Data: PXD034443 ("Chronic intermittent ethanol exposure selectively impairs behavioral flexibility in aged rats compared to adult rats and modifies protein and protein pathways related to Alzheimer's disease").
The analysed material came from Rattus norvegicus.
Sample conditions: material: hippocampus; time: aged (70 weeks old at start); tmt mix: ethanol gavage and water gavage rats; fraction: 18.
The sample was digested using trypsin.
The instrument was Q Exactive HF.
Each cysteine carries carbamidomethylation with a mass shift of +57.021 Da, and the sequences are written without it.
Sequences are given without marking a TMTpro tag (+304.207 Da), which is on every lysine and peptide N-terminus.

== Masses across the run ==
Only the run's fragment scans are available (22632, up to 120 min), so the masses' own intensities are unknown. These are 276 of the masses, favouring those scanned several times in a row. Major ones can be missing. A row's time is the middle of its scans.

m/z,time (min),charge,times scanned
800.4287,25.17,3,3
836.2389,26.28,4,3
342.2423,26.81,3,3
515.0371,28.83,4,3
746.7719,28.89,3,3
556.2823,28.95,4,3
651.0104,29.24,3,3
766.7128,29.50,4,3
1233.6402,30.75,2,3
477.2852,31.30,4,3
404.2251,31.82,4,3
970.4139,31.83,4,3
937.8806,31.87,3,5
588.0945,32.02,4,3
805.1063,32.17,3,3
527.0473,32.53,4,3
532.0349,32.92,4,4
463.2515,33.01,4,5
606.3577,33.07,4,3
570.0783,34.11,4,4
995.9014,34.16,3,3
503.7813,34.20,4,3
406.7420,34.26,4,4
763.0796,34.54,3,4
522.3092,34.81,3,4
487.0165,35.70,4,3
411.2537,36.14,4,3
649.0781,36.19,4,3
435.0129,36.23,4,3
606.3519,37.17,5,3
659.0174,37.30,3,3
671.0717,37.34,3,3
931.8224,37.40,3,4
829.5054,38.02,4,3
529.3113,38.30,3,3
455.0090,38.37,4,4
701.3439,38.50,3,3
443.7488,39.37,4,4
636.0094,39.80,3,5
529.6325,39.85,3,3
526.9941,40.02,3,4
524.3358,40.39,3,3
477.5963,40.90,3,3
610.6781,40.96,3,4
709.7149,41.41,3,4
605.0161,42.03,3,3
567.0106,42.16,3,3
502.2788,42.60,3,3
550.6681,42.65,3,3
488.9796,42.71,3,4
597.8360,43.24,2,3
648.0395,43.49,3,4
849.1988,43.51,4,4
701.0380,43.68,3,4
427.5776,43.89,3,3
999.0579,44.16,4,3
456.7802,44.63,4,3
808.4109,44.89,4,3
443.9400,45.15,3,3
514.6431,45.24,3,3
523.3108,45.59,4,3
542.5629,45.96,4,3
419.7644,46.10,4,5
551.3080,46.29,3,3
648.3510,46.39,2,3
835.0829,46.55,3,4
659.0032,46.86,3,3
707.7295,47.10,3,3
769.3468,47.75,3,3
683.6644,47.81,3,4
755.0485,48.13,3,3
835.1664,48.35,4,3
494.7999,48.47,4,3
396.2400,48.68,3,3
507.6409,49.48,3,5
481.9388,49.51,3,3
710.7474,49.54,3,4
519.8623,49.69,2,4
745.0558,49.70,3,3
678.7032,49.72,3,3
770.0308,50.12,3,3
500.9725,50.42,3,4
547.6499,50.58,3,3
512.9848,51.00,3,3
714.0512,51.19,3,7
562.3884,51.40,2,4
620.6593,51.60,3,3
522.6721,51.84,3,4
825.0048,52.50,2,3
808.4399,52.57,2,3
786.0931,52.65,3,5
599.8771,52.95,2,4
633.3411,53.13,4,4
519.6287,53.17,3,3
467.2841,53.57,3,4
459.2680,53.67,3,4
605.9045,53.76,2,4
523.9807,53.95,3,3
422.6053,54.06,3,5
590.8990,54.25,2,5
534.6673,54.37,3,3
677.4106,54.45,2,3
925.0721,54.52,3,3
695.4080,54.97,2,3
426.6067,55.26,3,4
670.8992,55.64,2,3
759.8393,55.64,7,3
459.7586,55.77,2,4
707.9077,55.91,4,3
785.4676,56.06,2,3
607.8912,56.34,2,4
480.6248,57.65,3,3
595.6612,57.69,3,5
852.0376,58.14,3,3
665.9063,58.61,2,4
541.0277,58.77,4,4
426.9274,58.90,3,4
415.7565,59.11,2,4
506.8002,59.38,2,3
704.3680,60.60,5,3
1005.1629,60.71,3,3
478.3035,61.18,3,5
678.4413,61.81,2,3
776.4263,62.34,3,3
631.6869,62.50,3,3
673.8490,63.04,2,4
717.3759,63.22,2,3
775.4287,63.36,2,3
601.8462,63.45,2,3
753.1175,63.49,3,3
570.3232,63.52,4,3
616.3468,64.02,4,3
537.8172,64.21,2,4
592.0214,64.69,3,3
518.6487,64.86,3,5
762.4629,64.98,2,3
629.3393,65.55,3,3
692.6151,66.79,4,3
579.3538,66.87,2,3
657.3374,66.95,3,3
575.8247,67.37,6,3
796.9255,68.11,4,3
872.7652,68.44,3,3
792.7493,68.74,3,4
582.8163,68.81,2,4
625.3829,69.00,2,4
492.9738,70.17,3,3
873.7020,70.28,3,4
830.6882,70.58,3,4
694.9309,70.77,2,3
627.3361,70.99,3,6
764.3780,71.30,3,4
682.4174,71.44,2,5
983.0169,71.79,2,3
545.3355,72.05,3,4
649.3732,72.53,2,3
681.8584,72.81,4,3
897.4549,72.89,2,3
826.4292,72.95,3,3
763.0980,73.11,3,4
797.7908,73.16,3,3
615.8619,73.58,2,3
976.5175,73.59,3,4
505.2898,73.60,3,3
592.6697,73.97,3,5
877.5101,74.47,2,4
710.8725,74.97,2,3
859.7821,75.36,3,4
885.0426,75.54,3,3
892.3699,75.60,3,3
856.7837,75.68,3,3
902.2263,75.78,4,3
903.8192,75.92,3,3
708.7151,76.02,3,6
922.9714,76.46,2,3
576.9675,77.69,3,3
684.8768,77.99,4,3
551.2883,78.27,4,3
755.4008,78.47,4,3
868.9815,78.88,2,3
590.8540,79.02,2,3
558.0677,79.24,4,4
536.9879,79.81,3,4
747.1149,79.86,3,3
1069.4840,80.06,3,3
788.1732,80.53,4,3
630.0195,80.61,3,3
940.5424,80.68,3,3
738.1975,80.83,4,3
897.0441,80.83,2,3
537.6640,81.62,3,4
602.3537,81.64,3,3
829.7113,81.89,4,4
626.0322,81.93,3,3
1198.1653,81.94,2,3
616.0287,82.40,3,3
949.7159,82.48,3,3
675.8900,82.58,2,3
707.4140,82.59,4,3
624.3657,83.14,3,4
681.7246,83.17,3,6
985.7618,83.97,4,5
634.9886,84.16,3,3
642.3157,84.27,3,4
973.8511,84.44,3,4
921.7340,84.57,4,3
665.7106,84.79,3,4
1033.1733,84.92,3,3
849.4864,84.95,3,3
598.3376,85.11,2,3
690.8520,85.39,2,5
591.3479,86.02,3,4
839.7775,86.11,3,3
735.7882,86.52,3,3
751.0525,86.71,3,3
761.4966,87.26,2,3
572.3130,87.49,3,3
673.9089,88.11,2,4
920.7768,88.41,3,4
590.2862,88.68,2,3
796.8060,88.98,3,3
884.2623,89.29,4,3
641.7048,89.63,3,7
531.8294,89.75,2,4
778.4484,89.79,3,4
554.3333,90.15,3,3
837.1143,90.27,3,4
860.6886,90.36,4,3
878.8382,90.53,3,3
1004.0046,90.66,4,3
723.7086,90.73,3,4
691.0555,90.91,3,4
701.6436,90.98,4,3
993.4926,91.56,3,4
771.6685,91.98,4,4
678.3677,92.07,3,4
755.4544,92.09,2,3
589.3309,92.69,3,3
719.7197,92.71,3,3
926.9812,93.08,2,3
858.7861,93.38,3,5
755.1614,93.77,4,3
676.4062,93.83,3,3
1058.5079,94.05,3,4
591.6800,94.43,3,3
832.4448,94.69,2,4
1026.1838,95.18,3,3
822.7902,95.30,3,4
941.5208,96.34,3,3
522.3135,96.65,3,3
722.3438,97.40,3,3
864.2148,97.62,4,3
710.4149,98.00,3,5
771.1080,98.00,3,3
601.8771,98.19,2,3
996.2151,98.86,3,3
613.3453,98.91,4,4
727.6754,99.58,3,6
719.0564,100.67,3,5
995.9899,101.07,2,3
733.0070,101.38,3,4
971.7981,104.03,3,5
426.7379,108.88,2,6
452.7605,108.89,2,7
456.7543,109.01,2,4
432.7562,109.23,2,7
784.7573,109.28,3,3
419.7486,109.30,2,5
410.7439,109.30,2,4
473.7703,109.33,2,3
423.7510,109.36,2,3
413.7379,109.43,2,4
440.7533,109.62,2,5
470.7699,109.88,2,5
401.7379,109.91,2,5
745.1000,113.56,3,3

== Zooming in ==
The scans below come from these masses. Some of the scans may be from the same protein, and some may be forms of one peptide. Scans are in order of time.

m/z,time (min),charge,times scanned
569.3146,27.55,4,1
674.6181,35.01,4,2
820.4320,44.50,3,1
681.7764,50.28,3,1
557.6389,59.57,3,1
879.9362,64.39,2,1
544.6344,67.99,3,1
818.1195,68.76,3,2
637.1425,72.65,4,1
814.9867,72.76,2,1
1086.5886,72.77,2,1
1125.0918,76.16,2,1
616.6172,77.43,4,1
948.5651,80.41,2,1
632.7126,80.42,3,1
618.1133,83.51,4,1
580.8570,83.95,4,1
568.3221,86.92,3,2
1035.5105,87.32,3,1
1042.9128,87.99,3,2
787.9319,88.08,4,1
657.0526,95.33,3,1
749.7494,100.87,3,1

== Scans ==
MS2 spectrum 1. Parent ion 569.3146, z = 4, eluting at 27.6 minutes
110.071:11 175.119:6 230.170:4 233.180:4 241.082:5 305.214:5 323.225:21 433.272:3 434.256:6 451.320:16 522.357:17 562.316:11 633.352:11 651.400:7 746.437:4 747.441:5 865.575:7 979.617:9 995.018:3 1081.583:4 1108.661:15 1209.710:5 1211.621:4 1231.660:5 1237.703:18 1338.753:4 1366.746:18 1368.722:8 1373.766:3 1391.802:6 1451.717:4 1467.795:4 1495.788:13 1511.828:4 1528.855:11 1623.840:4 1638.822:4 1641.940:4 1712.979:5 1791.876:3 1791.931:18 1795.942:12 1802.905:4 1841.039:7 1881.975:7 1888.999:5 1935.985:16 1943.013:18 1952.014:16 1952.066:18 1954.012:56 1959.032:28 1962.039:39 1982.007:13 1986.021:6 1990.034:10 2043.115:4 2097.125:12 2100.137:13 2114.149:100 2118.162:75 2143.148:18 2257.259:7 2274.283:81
Peptide: QKNEEEEQEAK (0.90)
From: Phosphatase and actin regulator 2 (Phactr2, P62025)
Marked peaks:
- 451.320: y(1)
- 522.357: y(2)
- 651.400: y(3)
- 433.272: b(1)
- 865.575: b(2)
- 979.617: b(3)
- 1108.661: b(4)
- 1237.703: b(5)
- 1366.746: b(6)
- 1495.788: b(7)
- 1623.840: b(8)
- 1209.710: a(5)
- 1338.753: a(6)
- 1467.795: a(7)
- 305.214: cleaved tag

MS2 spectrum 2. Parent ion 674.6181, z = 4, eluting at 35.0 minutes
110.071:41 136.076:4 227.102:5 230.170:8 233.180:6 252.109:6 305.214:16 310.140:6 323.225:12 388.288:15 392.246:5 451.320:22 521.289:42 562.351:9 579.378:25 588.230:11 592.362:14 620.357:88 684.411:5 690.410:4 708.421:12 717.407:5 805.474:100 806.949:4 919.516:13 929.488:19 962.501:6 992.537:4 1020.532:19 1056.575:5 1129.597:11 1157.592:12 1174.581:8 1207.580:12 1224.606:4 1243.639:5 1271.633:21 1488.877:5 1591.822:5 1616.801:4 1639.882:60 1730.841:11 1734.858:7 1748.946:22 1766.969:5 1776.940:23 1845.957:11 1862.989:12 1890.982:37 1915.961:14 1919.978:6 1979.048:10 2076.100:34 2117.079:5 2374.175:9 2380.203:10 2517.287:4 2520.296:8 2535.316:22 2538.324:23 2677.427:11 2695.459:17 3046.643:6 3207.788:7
Peptide: SEVPPDYDKHNPEQK (0.99)
From: Cyclin Y (Ccny, A0A8I5ZU57)
Marked peaks:
- 451.320: y(1)
- 579.378: y(2)
- 708.421: y(3)
- 805.474: y(4)
- 919.516: y(5)
- 1056.575: y(6)
- 1488.877: y(7)
- 1766.969: y(9)
- 1979.048: y(11)
- 2076.100: y(12)
- 392.246: b(1)
- 521.289: b(2)
- 620.357: b(3)
- 717.407: b(4)
- 929.488: b(6)
- 1207.580: b(8)
- 1639.882: b(9)
- 1776.940: b(10)
- 1890.982: b(11)
- 2117.079: b(13)
- 562.351: y(2)-NH3
- 690.410: y(3)-H2O
- 1748.946: y(9)-H2O
- 592.362: a(3)
- 1862.989: a(11)
- 2695.459: prec
- 227.102: internal PE
- 252.109: internal HN
- 310.140: internal PPD
- 588.230: internal PPDYD
- 684.411: internal KHN
- 1020.532: internal PPDYDK
- 110.071: immonium H
- 136.076: immonium Y
- 305.214: cleaved tag

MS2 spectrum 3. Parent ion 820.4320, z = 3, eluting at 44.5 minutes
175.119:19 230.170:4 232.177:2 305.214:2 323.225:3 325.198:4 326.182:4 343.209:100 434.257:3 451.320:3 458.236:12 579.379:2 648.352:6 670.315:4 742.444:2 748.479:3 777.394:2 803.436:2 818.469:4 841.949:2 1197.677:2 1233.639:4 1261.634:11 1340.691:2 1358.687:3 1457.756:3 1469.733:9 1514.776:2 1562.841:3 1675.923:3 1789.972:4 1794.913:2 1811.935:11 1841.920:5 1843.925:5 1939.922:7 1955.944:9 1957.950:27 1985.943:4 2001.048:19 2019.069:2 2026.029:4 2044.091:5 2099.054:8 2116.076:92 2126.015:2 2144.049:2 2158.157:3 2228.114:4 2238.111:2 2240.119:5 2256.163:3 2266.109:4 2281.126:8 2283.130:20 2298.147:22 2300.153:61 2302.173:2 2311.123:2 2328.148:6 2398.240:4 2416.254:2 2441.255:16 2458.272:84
Peptide: EVDEYKNFRPDDPAR (0.99)
From: Dynamin-1 (Dnm1, P21575)
Marked peaks:
- 175.119: y(1)
- 343.209: y(3)
- 458.236: y(4)
- 670.315: y(6)
- 841.949: y(11) 2+
- 1811.935: y(12)
- 2026.029: y(14)
- 434.257: b(1)
- 648.352: b(3)
- 777.394: b(4)
- 1789.972: b(9)
- 325.198: y(3)-H2O
- 326.182: y(3)-NH3
- 1794.913: y(12)-NH3
- 2099.054: b(12)-H2O
- 305.214: cleaved tag

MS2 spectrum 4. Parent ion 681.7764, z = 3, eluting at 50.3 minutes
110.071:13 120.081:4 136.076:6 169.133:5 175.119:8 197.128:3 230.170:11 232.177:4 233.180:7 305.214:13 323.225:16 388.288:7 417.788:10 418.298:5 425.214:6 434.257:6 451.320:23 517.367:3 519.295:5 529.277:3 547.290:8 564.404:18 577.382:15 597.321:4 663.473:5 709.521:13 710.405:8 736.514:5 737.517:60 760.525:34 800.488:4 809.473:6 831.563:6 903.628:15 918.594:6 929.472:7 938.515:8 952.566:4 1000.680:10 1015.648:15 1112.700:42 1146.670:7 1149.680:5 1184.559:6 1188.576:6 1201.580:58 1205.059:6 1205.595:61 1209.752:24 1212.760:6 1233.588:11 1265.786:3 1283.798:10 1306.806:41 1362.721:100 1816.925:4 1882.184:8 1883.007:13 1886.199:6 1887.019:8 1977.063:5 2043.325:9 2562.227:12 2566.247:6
Peptide: KPPPPSAPVIK (0.99)
From: SH3 domain-containing kinase-binding protein 1 (Sh3kbp1, Q925Q9)
Marked peaks:
- 451.320: y(1)
- 564.404: y(2)
- 663.473: y(3)
- 760.525: y(4)
- 831.563: y(5)
- 918.594: y(6)
- 1015.648: y(7)
- 1112.700: y(8)
- 1209.752: y(9)
- 1306.806: y(10)
- 737.517: b(1)
- 417.788: b(2) 2+
- 1212.760: b(6)
- 1283.798: b(7)
- 1265.786: b(7)-H2O
- 709.521: a(1)
- 903.628: a(3)
- 2043.325: prec
- 547.290: internal PPPPSA
- 305.214: cleaved tag

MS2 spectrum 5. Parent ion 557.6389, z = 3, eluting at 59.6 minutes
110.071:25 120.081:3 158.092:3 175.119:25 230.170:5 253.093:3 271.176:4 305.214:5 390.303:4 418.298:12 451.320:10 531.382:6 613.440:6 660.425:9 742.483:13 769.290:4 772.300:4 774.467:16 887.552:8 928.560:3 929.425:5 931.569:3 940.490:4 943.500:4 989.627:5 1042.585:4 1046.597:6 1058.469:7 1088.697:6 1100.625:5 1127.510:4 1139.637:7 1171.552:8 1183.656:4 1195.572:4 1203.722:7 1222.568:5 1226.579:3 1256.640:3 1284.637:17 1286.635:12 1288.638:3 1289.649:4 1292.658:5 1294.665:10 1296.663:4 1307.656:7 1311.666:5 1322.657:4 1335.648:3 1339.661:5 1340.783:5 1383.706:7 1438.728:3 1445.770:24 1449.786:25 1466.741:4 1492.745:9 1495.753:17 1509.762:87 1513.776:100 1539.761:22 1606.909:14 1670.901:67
Peptide: TSGNQDEILVIR with a sodium ion in place of a proton (+21.982 Da); the site is not settled (0.40)
From: Dynamin-1 (Dnm1, P21575), if the peptide is right
Marked peaks:
- 175.119: y(1)
- 613.440: y(5)
- 742.483: y(6)
- 929.425: b(6)
- 1058.469: b(7)
- 1171.552: b(8)
- 1284.637: b(9)
- 1383.706: b(10)
- 158.092: y(1)-NH3
- 271.176: y(2)-NH3
- 1256.640: a(9)
- 1670.901: prec
- 305.214: cleaved tag

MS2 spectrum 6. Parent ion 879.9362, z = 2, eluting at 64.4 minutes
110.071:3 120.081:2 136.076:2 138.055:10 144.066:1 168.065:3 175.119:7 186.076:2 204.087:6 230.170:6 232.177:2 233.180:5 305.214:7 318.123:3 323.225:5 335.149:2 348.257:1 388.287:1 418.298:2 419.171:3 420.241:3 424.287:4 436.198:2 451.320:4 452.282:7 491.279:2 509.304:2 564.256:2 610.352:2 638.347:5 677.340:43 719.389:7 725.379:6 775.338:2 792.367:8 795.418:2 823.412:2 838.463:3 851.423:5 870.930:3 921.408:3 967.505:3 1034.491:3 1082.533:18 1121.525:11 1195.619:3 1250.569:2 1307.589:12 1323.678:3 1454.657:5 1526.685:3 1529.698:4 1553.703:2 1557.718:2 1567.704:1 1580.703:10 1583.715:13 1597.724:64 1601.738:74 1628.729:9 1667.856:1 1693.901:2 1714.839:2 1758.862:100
Peptide: FGESIEDLQTCR (0.99)
From: GPI alpha-1,4-mannosyltransferase I, stabilizing subunit (Pigx, Q60GF7)
Marked peaks:
- 175.119: y(1)
- 335.149: y(2)
- 436.198: y(3)
- 564.256: y(4)
- 677.340: y(5)
- 792.367: y(6)
- 921.408: y(7)
- 1034.491: y(8)
- 1121.525: y(9)
- 1250.569: y(10)
- 1307.589: y(11)
- 452.282: b(1)
- 509.304: b(2)
- 638.347: b(3)
- 725.379: b(4)
- 838.463: b(5)
- 967.505: b(6)
- 1082.533: b(7)
- 1195.619: b(8)
- 1323.678: b(9)
- 318.123: y(2)-NH3
- 419.171: y(3)-NH3
- 775.338: y(6)-NH3
- 424.287: a(1)
- 610.352: a(3)
- 870.930: prec-H2O 2+
- 1758.862: prec
- 120.081: immonium F
- 305.214: cleaved tag

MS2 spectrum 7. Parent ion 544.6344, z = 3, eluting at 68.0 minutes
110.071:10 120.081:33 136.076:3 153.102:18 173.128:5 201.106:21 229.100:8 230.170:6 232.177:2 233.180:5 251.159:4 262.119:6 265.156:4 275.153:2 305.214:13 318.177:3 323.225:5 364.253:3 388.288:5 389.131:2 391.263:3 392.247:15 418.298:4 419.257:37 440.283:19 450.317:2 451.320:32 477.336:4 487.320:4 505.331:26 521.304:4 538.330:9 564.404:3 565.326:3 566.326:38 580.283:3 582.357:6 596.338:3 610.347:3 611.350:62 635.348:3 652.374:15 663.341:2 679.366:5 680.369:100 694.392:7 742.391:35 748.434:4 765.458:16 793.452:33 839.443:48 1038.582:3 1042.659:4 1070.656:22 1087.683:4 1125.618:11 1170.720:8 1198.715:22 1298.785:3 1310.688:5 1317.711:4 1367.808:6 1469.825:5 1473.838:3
Peptide: NFNLPMCK (0.99)
From: Succinyl-CoA:3-ketoacid coenzyme A transferase 1, mitochondrial (Oxct1, B2GV06)
Marked peaks:
- 451.320: y(1)
- 611.350: y(2)
- 742.391: y(3)
- 839.443: y(4)
- 419.257: b(1)
- 566.326: b(2)
- 680.369: b(3)
- 793.452: b(4)
- 663.341: b(3)-NH3
- 391.263: a(1)
- 538.330: a(2)
- 652.374: a(3)
- 765.458: a(4)
- 201.106: internal PM-CO
- 229.100: internal PM
- 262.119: internal FN
- 389.131: internal PMC
- 120.081: immonium F
- 305.214: cleaved tag

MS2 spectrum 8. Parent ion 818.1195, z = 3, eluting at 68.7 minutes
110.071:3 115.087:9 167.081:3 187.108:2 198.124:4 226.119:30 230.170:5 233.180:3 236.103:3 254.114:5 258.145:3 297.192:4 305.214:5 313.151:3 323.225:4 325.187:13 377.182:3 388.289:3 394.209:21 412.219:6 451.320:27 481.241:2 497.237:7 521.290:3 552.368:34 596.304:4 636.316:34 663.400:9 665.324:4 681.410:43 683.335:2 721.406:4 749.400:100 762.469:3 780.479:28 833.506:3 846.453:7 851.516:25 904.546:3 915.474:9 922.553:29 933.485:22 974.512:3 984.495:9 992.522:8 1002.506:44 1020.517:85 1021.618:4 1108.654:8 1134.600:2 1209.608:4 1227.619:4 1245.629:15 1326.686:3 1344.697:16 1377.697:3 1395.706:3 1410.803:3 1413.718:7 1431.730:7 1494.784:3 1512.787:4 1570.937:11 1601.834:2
Peptide: SEDLPSSPQVSVAAVETK (0.99)
From: TP53-binding protein 1 (Tp53bp1, F1M842)
Marked peaks:
- 451.320: y(1)
- 552.368: y(2)
- 681.410: y(3)
- 780.479: y(4)
- 851.516: y(5)
- 922.553: y(6)
- 1021.618: y(7)
- 1108.654: y(8)
- 521.290: b(2)
- 636.316: b(3)
- 749.400: b(4)
- 846.453: b(5)
- 933.485: b(6)
- 1020.517: b(7)
- 1245.629: b(9)
- 1344.697: b(10)
- 1431.730: b(11)
- 1601.834: b(13)
- 663.400: y(3)-H2O
- 762.469: y(4)-H2O
- 833.506: y(5)-H2O
- 904.546: y(6)-H2O
- 915.474: b(6)-H2O
- 1002.506: b(7)-H2O
- 1227.619: b(9)-H2O
- 1326.686: b(10)-H2O
- 1413.718: b(11)-H2O
- 1512.787: b(12)-H2O
- 721.406: a(4)
- 992.522: a(7)
- 187.108: internal VS
- 198.124: internal PQ-CO
- 226.119: internal PQ
- 258.145: internal SVA
- 313.151: internal SPQ
- 325.187: internal PQV
- 412.219: internal SPQV
- 497.237: internal PSSPQ
- 596.304: internal PSSPQV
- 305.214: cleaved tag

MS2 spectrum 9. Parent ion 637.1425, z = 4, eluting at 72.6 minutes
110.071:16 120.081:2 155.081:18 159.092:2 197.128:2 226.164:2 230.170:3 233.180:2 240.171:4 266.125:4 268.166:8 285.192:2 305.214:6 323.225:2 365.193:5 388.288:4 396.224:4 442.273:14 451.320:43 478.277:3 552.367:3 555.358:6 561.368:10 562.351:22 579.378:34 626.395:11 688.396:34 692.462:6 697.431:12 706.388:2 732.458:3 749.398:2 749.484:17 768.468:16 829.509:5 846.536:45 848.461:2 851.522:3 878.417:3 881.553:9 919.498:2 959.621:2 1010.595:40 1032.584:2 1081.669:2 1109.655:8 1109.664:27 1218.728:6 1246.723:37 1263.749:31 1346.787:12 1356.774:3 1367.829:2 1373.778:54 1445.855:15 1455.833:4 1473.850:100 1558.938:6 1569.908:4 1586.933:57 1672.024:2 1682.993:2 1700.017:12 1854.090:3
Peptide: HIAAALEVHQVLLPGLQK (0.99)
From: Fumarate hydratase, mitochondrial (Fh, P14408)
Marked peaks:
- 451.320: y(1)
- 226.164: y(1) 2+
- 579.378: y(2)
- 692.462: y(3)
- 749.484: y(4)
- 846.536: y(5)
- 959.621: y(6)
- 442.273: b(1)
- 555.358: b(2)
- 626.395: b(3)
- 697.431: b(4)
- 768.468: b(5)
- 881.553: b(6)
- 1010.595: b(7)
- 1109.664: b(8)
- 1246.723: b(9)
- 1473.850: b(11)
- 1586.933: b(12)
- 1700.017: b(13)
- 1854.090: b(15)
- 561.368: y(2)-H2O
- 562.351: y(2)-NH3
- 732.458: y(4)-NH3
- 829.509: y(5)-NH3
- 1356.774: b(10)-H2O
- 1455.833: b(11)-H2O
- 1569.908: b(12)-NH3
- 1682.993: b(13)-NH3
- 1081.669: a(8)
- 1218.728: a(9)
- 1445.855: a(11)
- 1558.938: a(12)
- 1672.024: a(13)
- 155.081: internal PG
- 266.125: internal HQ
- 268.166: internal LPG
- 365.193: internal VHQ
- 396.224: internal PGLQ
- 478.277: internal HQVL
- 110.071: immonium H
- 305.214: cleaved tag

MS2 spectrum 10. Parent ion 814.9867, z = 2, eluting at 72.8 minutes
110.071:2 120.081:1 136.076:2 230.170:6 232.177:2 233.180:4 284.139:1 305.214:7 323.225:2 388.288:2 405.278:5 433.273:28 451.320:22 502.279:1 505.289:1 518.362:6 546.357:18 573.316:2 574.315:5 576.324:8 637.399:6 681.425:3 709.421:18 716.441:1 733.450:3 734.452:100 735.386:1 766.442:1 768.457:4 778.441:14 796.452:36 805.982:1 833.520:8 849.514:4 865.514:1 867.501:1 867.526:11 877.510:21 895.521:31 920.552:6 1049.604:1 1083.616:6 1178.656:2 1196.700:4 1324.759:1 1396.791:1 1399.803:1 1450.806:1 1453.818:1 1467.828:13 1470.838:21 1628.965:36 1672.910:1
Peptide: QIYSVPWK (0.99)
From: Cystatin-C (Cst3, P14841)
Marked peaks:
- 451.320: y(1)
- 637.399: y(2)
- 734.452: y(3)
- 833.520: y(4)
- 920.552: y(5)
- 1083.616: y(6)
- 1196.700: y(7)
- 433.273: b(1)
- 546.357: b(2)
- 709.421: b(3)
- 796.452: b(4)
- 895.521: b(5)
- 1178.656: b(7)
- 716.441: y(3)-H2O
- 778.441: b(4)-H2O
- 877.510: b(5)-H2O
- 405.278: a(1)
- 518.362: a(2)
- 681.425: a(3)
- 768.457: a(4)
- 867.526: a(5)
- 805.982: prec-H2O 2+
- 1628.965: prec
- 284.139: internal PW
- 136.076: immonium Y
- 305.214: cleaved tag

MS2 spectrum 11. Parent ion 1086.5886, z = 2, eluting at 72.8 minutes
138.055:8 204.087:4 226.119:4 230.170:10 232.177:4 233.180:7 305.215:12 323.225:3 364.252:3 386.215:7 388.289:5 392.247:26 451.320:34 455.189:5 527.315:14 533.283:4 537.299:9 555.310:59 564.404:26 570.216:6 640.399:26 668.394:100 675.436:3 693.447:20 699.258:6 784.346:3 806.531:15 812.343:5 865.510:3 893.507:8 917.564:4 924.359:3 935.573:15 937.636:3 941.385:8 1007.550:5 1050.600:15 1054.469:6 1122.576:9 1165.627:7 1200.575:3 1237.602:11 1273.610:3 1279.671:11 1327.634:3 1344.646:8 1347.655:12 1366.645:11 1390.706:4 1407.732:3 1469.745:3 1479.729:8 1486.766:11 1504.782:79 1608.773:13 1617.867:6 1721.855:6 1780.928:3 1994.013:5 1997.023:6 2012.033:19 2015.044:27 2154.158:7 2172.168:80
Peptide: SYLPQNDDELELK (0.99)
From: SH3 domain-containing kinase-binding protein 1 (Sh3kbp1, Q925Q9)
Marked peaks:
- 451.320: y(1)
- 564.404: y(2)
- 693.447: y(3)
- 806.531: y(4)
- 935.573: y(5)
- 1050.600: y(6)
- 1165.627: y(7)
- 1279.671: y(8)
- 1407.732: y(9)
- 1504.782: y(10)
- 1617.867: y(11)
- 1780.928: y(12)
- 392.247: b(1)
- 555.310: b(2)
- 668.394: b(3)
- 893.507: b(5)
- 1007.550: b(6)
- 1122.576: b(7)
- 1237.602: b(8)
- 1366.645: b(9)
- 1479.729: b(10)
- 1608.773: b(11)
- 1721.855: b(12)
- 675.436: y(3)-H2O
- 917.564: y(5)-H2O
- 1390.706: y(9)-NH3
- 1486.766: y(10)-H2O
- 537.299: b(2)-H2O
- 364.252: a(1)
- 527.315: a(2)
- 640.399: a(3)
- 865.510: a(5)
- 2172.168: prec
- 226.119: internal PQ
- 455.189: internal PQND
- 570.216: internal PQNDD
- 699.258: internal PQNDDE
- 305.215: cleaved tag

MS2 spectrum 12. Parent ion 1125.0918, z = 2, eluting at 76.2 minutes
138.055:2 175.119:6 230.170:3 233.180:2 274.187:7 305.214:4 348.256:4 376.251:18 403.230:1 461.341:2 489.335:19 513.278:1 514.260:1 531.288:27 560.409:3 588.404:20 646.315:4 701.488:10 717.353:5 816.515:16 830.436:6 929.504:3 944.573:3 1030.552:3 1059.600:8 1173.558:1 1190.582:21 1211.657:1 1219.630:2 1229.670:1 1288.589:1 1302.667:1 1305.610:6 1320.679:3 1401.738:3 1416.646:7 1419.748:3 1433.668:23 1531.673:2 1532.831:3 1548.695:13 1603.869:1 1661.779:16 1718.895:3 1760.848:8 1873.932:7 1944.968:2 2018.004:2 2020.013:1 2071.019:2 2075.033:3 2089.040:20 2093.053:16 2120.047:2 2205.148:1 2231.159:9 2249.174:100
Peptide: ALVLDQDCTVLADQEVR (0.99)
From: Regulator of G-protein signaling 14 (Rgs14, O08773)
Marked peaks:
- 175.119: y(1)
- 274.187: y(2)
- 403.230: y(3)
- 531.288: y(4)
- 646.315: y(5)
- 717.353: y(6)
- 830.436: y(7)
- 929.504: y(8)
- 1030.552: y(9)
- 1190.582: y(10)
- 1305.610: y(11)
- 1433.668: y(12)
- 1548.695: y(13)
- 1661.779: y(14)
- 1760.848: y(15)
- 1873.932: y(16)
- 376.251: b(1)
- 489.335: b(2)
- 588.404: b(3)
- 701.488: b(4)
- 816.515: b(5)
- 944.573: b(6)
- 1059.600: b(7)
- 1219.630: b(8)
- 1320.679: b(9)
- 1419.748: b(10)
- 1532.831: b(11)
- 1603.869: b(12)
- 1718.895: b(13)
- 513.278: y(4)-H2O
- 514.260: y(4)-NH3
- 1173.558: y(10)-NH3
- 1288.589: y(11)-NH3
- 1416.646: y(12)-NH3
- 1531.673: y(13)-NH3
- 1302.667: b(9)-H2O
- 1401.738: b(10)-H2O
- 348.256: a(1)
- 461.341: a(2)
- 560.409: a(3)
- 2249.174: prec
- 305.214: cleaved tag

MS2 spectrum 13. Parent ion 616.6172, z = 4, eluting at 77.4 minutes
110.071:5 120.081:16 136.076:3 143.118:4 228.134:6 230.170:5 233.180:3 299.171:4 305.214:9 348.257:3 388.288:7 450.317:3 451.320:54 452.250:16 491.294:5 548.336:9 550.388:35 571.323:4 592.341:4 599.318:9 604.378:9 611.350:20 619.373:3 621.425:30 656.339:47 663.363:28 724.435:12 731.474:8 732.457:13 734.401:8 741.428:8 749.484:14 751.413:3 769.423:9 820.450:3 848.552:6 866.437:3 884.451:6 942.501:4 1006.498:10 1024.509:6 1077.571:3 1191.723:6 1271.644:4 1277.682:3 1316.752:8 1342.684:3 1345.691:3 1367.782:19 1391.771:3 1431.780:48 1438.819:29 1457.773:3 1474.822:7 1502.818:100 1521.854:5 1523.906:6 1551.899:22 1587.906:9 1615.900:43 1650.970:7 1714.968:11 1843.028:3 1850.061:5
Peptide: M[+15.9949]FGIDKDAIVQAVK (0.99)
From: Transketolase (Tkt, P50137)
Marked peaks:
- 451.320: y(1)
- 550.388: y(2)
- 621.425: y(3)
- 749.484: y(4)
- 848.552: y(5)
- 452.250: b(1)
- 599.318: b(2)
- 656.339: b(3)
- 769.423: b(4)
- 884.451: b(5)
- 1316.752: b(6)
- 1431.780: b(7)
- 1502.818: b(8)
- 1615.900: b(9)
- 1714.968: b(10)
- 1843.028: b(11)
- 731.474: y(4)-H2O
- 732.457: y(4)-NH3
- 592.341: b(3)-CH4SO
- 751.413: b(4)-H2O
- 820.450: b(5)-CH4SO
- 866.437: b(5)-H2O
- 1367.782: b(7)-CH4SO
- 1438.819: b(8)-CH4SO
- 1551.899: b(9)-CH4SO
- 1650.970: b(10)-CH4SO
- 1850.061: b(12)-CH4SO
- 571.323: a(2)
- 741.428: a(4)
- 1474.822: a(8)
- 1587.906: a(9)
- 228.134: internal VQ
- 299.171: internal VQA
- 548.336: internal DK
- 619.373: internal KDA
- 663.363: internal DKD
- 734.401: internal DKDA
- 120.081: immonium F
- 305.214: cleaved tag

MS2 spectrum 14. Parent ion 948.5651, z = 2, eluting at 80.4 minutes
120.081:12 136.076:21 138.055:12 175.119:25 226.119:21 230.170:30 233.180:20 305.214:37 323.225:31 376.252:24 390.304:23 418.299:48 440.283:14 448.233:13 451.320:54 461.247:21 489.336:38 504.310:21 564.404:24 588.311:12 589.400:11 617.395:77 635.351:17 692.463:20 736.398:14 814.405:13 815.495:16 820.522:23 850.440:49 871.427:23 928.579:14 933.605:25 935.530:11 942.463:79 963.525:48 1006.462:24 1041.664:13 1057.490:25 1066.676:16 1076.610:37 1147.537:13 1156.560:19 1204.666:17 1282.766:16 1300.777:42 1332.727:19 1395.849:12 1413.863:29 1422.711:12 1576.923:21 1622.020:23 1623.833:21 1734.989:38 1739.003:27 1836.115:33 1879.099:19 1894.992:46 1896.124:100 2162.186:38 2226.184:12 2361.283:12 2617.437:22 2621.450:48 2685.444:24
Peptide: AQMTNILQQIK (0.99)
From: Ring finger protein 214 (Rnf214, D4A3V4)
Marked peaks:
- 451.320: y(1)
- 564.404: y(2)
- 692.463: y(3)
- 820.522: y(4)
- 933.605: y(5)
- 376.252: b(1)
- 504.310: b(2)
- 635.351: b(3)
- 736.398: b(4)
- 850.440: b(5)
- 963.525: b(6)
- 1076.610: b(7)
- 1204.666: b(8)
- 1332.727: b(9)
- 935.530: a(6)
- 1896.124: prec
- 305.214: cleaved tag

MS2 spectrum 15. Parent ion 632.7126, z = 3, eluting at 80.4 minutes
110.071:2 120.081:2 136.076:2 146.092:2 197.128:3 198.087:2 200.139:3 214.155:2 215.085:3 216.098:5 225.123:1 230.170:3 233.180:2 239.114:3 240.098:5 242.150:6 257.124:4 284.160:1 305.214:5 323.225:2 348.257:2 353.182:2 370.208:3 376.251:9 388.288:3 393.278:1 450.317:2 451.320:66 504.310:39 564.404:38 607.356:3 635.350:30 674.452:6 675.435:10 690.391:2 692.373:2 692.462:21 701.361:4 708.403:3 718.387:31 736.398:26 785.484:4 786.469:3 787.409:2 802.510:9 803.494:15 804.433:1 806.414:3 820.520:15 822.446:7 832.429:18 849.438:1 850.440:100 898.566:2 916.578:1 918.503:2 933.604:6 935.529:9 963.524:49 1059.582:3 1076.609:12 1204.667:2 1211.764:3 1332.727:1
The same neutral mass as scan 14, at another charge and at about the same time. Recurring here: that scan's b(7), b(8), b(9), y(1), y(2), y(3), y(4) and y(5).
Peptide: AQMTNILQQIK (0.99)
From: Ring finger protein 214 (Rnf214, D4A3V4)
Marked peaks:
- 451.320: y(1)
- 564.404: y(2)
- 692.462: y(3)
- 820.520: y(4)
- 933.604: y(5)
- 376.251: b(1)
- 504.310: b(2)
- 635.350: b(3)
- 736.398: b(4)
- 850.440: b(5)
- 963.524: b(6)
- 1076.609: b(7)
- 1204.667: b(8)
- 1332.727: b(9)
- 674.452: y(3)-H2O
- 675.435: y(3)-NH3
- 802.510: y(4)-H2O
- 803.494: y(4)-NH3
- 916.578: y(5)-NH3
- 718.387: b(4)-H2O
- 832.429: b(5)-H2O
- 1059.582: b(7)-NH3
- 348.257: a(1)
- 607.356: a(3)
- 708.403: a(4)
- 822.446: a(5)
- 935.529: a(6)
- 198.087: internal TN-H2O
- 214.155: internal LQ-CO
- 216.098: internal TN
- 242.150: internal LQ
- 257.124: internal QQ
- 370.208: internal LQQ
- 305.214: cleaved tag

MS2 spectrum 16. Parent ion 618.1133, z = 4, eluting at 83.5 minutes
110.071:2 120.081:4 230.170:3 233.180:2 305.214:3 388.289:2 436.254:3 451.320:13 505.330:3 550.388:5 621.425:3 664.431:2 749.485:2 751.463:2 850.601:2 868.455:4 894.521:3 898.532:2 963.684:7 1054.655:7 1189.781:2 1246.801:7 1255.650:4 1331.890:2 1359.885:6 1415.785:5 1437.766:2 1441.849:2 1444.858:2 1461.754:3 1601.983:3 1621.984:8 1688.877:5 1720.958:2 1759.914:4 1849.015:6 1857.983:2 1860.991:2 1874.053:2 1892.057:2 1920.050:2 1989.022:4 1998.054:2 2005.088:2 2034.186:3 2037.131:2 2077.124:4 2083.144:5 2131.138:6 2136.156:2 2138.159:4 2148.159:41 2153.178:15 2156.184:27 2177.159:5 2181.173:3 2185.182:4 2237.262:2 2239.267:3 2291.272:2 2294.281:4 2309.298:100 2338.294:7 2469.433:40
Peptide: MFGIDKDAIVQAVK with a sodium ion in place of a proton (+21.982 Da) (unlocalised) (0.40)
From: Transketolase (Tkt, P50137), if the peptide is right
Marked peaks:
- 451.320: y(1)
- 550.388: y(2)
- 621.425: y(3)
- 749.485: y(4)
- 1601.983: y(9)
- 2034.186: y(13)
- 436.254: b(1)
- 868.455: b(5)
- 1437.766: b(7)
- 1720.958: b(10)
- 1849.015: b(11)
- 1920.050: b(12)
- 1892.057: a(12)
- 2469.433: prec
- 120.081: immonium F
- 305.214: cleaved tag

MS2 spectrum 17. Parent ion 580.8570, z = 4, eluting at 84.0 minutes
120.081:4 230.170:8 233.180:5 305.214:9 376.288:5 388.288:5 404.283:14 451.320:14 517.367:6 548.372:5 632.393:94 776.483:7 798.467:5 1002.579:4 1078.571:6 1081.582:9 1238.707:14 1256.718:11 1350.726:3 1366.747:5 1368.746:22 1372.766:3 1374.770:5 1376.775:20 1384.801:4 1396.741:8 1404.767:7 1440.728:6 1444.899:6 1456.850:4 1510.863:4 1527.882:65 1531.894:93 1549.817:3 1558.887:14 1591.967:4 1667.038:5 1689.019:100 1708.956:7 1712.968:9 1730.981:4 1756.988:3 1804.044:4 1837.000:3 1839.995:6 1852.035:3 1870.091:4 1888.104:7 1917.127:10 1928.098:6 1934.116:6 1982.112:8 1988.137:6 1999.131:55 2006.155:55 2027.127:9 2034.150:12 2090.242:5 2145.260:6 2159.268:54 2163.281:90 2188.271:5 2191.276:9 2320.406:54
Peptide: VLDPFTIKPLDK with a sodium ion in place of a proton (+21.982 Da) (unlocalised) (0.90)
From: Transketolase (Tkt, P50137)
Marked peaks:
- 451.320: y(1)
- 798.467: y(4)
- 1444.899: y(7)
- 1591.967: y(8)
- 1689.019: y(9)
- 1804.044: y(10)
- 1917.127: y(11)
- 404.283: b(1)
- 517.367: b(2)
- 632.393: b(3)
- 1870.091: b(11)
- 376.288: a(1)
- 2320.406: prec
- 120.081: immonium F
- 305.214: cleaved tag

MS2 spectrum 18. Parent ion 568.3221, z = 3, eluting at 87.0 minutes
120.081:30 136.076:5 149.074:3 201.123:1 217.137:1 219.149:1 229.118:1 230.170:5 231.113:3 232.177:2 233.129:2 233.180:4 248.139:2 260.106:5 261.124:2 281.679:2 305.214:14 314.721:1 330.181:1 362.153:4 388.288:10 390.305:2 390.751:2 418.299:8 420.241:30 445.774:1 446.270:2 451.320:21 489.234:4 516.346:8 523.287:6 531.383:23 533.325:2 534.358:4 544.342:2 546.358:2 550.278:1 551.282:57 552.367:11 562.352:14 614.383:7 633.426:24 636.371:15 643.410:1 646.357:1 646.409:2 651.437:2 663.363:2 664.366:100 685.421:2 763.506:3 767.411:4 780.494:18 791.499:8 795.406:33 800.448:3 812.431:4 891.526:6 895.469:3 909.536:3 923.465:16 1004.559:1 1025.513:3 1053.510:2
Peptide: unidentified

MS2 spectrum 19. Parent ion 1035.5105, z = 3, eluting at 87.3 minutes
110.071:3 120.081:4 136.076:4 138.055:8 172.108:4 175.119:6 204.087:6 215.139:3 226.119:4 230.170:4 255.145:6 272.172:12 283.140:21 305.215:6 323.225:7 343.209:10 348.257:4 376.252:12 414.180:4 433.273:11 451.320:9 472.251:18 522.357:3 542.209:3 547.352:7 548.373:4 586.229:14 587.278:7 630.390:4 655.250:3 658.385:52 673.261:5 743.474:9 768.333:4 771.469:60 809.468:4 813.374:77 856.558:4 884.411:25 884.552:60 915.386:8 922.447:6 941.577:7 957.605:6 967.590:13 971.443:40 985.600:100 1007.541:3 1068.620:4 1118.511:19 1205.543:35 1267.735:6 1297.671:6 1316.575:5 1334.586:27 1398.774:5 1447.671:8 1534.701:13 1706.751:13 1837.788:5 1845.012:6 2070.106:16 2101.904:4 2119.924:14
Peptide: AGPQLLTPGQMGDSLESFSAPEDEAPR (0.99)
From: Phosphatase and actin regulator 2 (Phactr2, P62025)
Marked peaks:
- 175.119: y(1)
- 272.172: y(2)
- 343.209: y(3)
- 172.108: y(3) 2+
- 472.251: y(4)
- 587.278: y(5)
- 813.374: y(7)
- 884.411: y(8)
- 971.443: y(9)
- 1118.511: y(10)
- 1205.543: y(11)
- 1334.586: y(12)
- 1447.671: y(13)
- 1534.701: y(14)
- 1706.751: y(16)
- 1837.788: y(17)
- 2119.924: y(20)
- 376.252: b(1)
- 433.273: b(2)
- 658.385: b(4)
- 771.469: b(5)
- 884.552: b(6)
- 985.600: b(7)
- 1267.735: b(10)
- 1398.774: b(11)
- 255.145: y(2)-NH3
- 1316.575: y(12)-H2O
- 2101.904: y(20)-H2O
- 967.590: b(7)-H2O
- 348.257: a(1)
- 630.390: a(4)
- 743.474: a(5)
- 856.558: a(6)
- 957.605: a(7)
- 215.139: internal LT
- 226.119: internal PQ
- 283.140: internal GPQ
- 414.180: internal PGQM
- 542.209: internal PEDEA
- 586.229: internal PGQMGD
- 120.081: immonium F
- 305.215: cleaved tag

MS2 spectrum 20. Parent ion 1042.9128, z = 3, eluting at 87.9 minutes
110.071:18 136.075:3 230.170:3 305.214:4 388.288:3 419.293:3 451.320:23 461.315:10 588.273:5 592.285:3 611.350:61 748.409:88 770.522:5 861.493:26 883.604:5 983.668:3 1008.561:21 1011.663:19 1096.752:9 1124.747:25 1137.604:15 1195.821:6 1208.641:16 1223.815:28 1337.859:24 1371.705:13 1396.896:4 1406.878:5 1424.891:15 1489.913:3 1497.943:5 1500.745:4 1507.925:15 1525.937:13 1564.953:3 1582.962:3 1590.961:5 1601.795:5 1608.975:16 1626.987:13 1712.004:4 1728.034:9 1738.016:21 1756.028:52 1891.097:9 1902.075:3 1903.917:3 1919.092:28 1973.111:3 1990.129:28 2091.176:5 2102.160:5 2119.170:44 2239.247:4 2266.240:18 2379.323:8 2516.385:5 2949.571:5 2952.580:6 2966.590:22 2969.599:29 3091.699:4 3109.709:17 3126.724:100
Peptide: RPLVLQLVNSTTEYAEFLHCK (0.99)
From: Dynamin-1 (Dnm1, P21575)
Marked peaks:
- 451.320: y(1)
- 611.350: y(2)
- 748.409: y(3)
- 861.493: y(4)
- 1008.561: y(5)
- 1137.604: y(6)
- 1208.641: y(7)
- 1371.705: y(8)
- 1500.745: y(9)
- 1601.795: y(10)
- 1903.917: y(13)
- 461.315: b(1)
- 770.522: b(4)
- 883.604: b(5)
- 1011.663: b(6)
- 1124.747: b(7)
- 1223.815: b(8)
- 1337.859: b(9)
- 1424.891: b(10)
- 1525.937: b(11)
- 1626.987: b(12)
- 1756.028: b(13)
- 1919.092: b(14)
- 1990.129: b(15)
- 2119.170: b(16)
- 2266.240: b(17)
- 2379.323: b(18)
- 2516.385: b(19)
- 1406.878: b(10)-H2O
- 1507.925: b(11)-H2O
- 1608.975: b(12)-H2O
- 1738.016: b(13)-H2O
- 1902.075: b(14)-NH3
- 1973.111: b(15)-NH3
- 2102.160: b(16)-NH3
- 983.668: a(6)
- 1096.752: a(7)
- 1195.821: a(8)
- 1396.896: a(10)
- 1497.943: a(11)
- 1728.034: a(13)
- 1891.097: a(14)
- 2091.176: a(16)
- 3126.724: prec
- 110.071: immonium H
- 136.075: immonium Y
- 305.214: cleaved tag

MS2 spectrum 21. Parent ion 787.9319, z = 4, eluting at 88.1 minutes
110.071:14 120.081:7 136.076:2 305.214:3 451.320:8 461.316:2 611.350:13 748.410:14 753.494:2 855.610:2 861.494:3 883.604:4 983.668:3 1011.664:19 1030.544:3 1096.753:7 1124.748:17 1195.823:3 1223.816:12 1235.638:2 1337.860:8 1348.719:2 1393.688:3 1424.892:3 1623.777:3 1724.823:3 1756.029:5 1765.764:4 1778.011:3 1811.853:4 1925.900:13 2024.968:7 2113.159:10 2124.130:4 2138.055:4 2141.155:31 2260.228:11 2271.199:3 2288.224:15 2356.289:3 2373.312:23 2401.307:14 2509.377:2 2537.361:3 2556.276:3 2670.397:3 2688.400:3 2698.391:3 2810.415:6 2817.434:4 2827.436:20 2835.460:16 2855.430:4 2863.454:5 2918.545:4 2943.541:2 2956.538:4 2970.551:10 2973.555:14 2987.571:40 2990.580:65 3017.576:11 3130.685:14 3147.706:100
Against scan 20, the neutral mass is about 21.98 Da heavier. The peaks in common include that scan's b(8), b(9), b(10), b(13), y(1), y(2), y(3) and y(4). Moved by the same mass: that scan's b(16) to 2141.155, b(17) to 2288.224, b(18) to 2401.307, y(8) to 1393.688, y(10) to 1623.777.
Peptide: RPLVLQLVNSTTEYAEFLHCK with a sodium ion in place of a proton (+21.982 Da) (unlocalised) (0.90)
From: Dynamin-1 (Dnm1, P21575)
Marked peaks:
- 451.320: y(1)
- 611.350: y(2)
- 748.410: y(3)
- 861.494: y(4)
- 1393.688: y(8)
- 1623.777: y(10)
- 1724.823: y(11)
- 1811.853: y(12)
- 1925.900: y(13)
- 2024.968: y(14)
- 2138.055: y(15)
- 2688.400: y(20)
- 461.316: b(1)
- 883.604: b(5)
- 1011.664: b(6)
- 1124.748: b(7)
- 1223.816: b(8)
- 1337.860: b(9)
- 1424.892: b(10)
- 1756.029: b(13)
- 2141.155: b(16)
- 2288.224: b(17)
- 2401.307: b(18)
- 2698.391: b(20)
- 2670.397: y(20)-H2O
- 753.494: b(4)-NH3
- 2124.130: b(16)-NH3
- 2271.199: b(17)-NH3
- 855.610: a(5)
- 983.668: a(6)
- 1096.753: a(7)
- 1195.823: a(8)
- 2113.159: a(16)
- 2260.228: a(17)
- 2373.312: a(18)
- 110.071: immonium H
- 120.081: immonium F
- 136.076: immonium Y
- 305.214: cleaved tag

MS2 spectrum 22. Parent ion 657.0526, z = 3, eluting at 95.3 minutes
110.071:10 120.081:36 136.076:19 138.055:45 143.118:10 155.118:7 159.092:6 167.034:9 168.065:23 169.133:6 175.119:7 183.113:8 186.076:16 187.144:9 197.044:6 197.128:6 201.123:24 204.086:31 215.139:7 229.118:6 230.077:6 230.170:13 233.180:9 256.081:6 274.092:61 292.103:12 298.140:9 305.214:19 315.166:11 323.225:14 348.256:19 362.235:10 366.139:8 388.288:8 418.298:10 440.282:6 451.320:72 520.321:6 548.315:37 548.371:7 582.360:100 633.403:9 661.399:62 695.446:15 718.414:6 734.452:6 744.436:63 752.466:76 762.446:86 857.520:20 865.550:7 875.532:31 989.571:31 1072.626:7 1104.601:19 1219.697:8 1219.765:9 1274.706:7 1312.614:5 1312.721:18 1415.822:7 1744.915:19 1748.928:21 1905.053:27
Peptide: GWLTINN[+0.9840]IGIMK (0.98)
From: Dynamin-1 (Dnm1, P21575)
Marked peaks:
- 451.320: y(1)
- 582.360: y(2)
- 695.446: y(3)
- 752.466: y(4)
- 865.550: y(5)
- 362.235: b(1)
- 548.315: b(2)
- 661.399: b(3)
- 762.446: b(4)
- 875.532: b(5)
- 989.571: b(6)
- 1104.601: b(7)
- 1274.706: b(9)
- 734.452: y(4)-H2O
- 744.436: b(4)-H2O
- 857.520: b(5)-H2O
- 520.321: a(2)
- 633.403: a(3)
- 187.144: internal LT-CO
- 197.128: internal LT-H2O
- 201.123: internal N[+0.9840]I-CO
- 215.139: internal LT
- 229.118: internal N[+0.9840]I
- 230.077: internal NN[+0.9840]
- 159.092: immonium W
- 305.214: cleaved tag

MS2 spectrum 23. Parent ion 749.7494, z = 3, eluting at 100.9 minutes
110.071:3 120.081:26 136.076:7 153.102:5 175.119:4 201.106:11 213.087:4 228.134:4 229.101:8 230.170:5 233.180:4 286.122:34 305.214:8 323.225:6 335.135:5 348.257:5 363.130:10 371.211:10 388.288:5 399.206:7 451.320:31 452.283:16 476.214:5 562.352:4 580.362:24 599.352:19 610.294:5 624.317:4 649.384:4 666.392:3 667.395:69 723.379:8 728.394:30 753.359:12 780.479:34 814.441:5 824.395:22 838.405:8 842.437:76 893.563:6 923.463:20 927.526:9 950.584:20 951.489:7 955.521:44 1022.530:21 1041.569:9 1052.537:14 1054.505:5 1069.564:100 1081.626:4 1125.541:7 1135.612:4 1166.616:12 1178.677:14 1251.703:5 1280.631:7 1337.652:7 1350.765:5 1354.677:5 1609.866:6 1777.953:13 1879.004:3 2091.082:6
Peptide: FFENLNPMGLLSEK (0.99)
From: SOS Ras/Rho guanine nucleotide exchange factor 2 (Sos2, A0ABK0M1M3)
Marked peaks:
- 451.320: y(1)
- 580.362: y(2)
- 667.395: y(3)
- 780.479: y(4)
- 893.563: y(5)
- 950.584: y(6)
- 1081.626: y(7)
- 1178.677: y(8)
- 452.283: b(1)
- 599.352: b(2)
- 728.394: b(3)
- 842.437: b(4)
- 955.521: b(5)
- 1069.564: b(6)
- 1166.616: b(7)
- 1354.677: b(9)
- 562.352: y(2)-H2O
- 649.384: y(3)-H2O
- 1777.953: y(13)-H2O
- 1052.537: b(6)-NH3
- 1280.631: b(8)-NH3
- 1337.652: b(9)-NH3
- 814.441: a(4)
- 927.526: a(5)
- 1041.569: a(6)
- 201.106: internal PM-CO
- 228.134: internal NL
- 229.101: internal PM
- 286.122: internal PMG
- 399.206: internal PMGL
- 120.081: immonium F
- 305.214: cleaved tag

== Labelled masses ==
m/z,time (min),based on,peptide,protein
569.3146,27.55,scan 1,QKNEEEEQEAK,Phactr2
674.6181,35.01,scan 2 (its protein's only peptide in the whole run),SEVPPDYDKHNPEQK,Ccny (rests on one peptide)
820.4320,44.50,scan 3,EVDEYKNFRPDDPAR,Dnm1
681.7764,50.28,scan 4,KPPPPSAPVIK,Sh3kbp1
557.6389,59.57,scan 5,"TSGNQDEILVIR and a sodium ion in place of a proton (+21.982 Da), position not fixed by the fragments (only a guess)","Dnm1, if the peptide is right"
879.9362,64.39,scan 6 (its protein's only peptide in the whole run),FGESIEDLQTCR,Pigx (rests on one peptide)
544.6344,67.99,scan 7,NFNLPMCK,Oxct1
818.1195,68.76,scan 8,SEDLPSSPQVSVAAVETK,Tp53bp1
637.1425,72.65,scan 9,HIAAALEVHQVLLPGLQK,Fh
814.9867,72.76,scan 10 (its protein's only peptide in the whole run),QIYSVPWK,Cst3 (rests on one peptide)
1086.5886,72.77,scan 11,SYLPQNDDELELK,Sh3kbp1
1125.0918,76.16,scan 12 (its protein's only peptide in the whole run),ALVLDQDCTVLADQEVR,Rgs14 (rests on one peptide)
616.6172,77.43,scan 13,M[+15.9949]FGIDKDAIVQAVK,Tkt
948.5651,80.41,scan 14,AQMTNILQQIK,Rnf214
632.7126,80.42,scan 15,AQMTNILQQIK,Rnf214
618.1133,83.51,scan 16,"MFGIDKDAIVQAVK plus a sodium ion in place of a proton (+21.982 Da), site not determined (only a guess)","Tkt, if the peptide is right"
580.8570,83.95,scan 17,VLDPFTIKPLDK with a sodium ion in place of a proton (+21.982 Da); the site is not settled,Tkt
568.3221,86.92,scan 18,unknown,-
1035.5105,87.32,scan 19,AGPQLLTPGQMGDSLESFSAPEDEAPR,Phactr2
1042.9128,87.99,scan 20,RPLVLQLVNSTTEYAEFLHCK,Dnm1
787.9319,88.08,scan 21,RPLVLQLVNSTTEYAEFLHCK with a sodium ion in place of a proton (+21.982 Da); the site is not settled,Dnm1
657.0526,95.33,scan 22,GWLTINN[+0.9840]IGIMK,Dnm1
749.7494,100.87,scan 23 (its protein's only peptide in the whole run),FFENLNPMGLLSEK,Sos2 (rests on one peptide)

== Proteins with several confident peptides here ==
- Scans 1 and 19: 2 peptides of Phosphatase and actin regulator 2 (Phactr2, P62025). These scans cover residues 344-370 and 473-483 of its 569 residues.
- Scans 3, 20, 21 and 22: 3 peptides of Dynamin-1 (Dnm1, P21575). These scans cover residues 67-87, 310-324 and 524-535 of its 864 residues. Scan 5 may belong here too.
- Scans 4 and 11: 2 peptides of SH3 domain-containing kinase-binding protein 1 (Sh3kbp1, Q925Q9). These scans cover residues 108-120 and 383-393 of its 709 residues.
- Scans 13 and 17: 2 peptides of Transketolase (Tkt, P50137). These scans cover residues 531-542 and 604-617 of its 623 residues. Scan 16 may belong here too.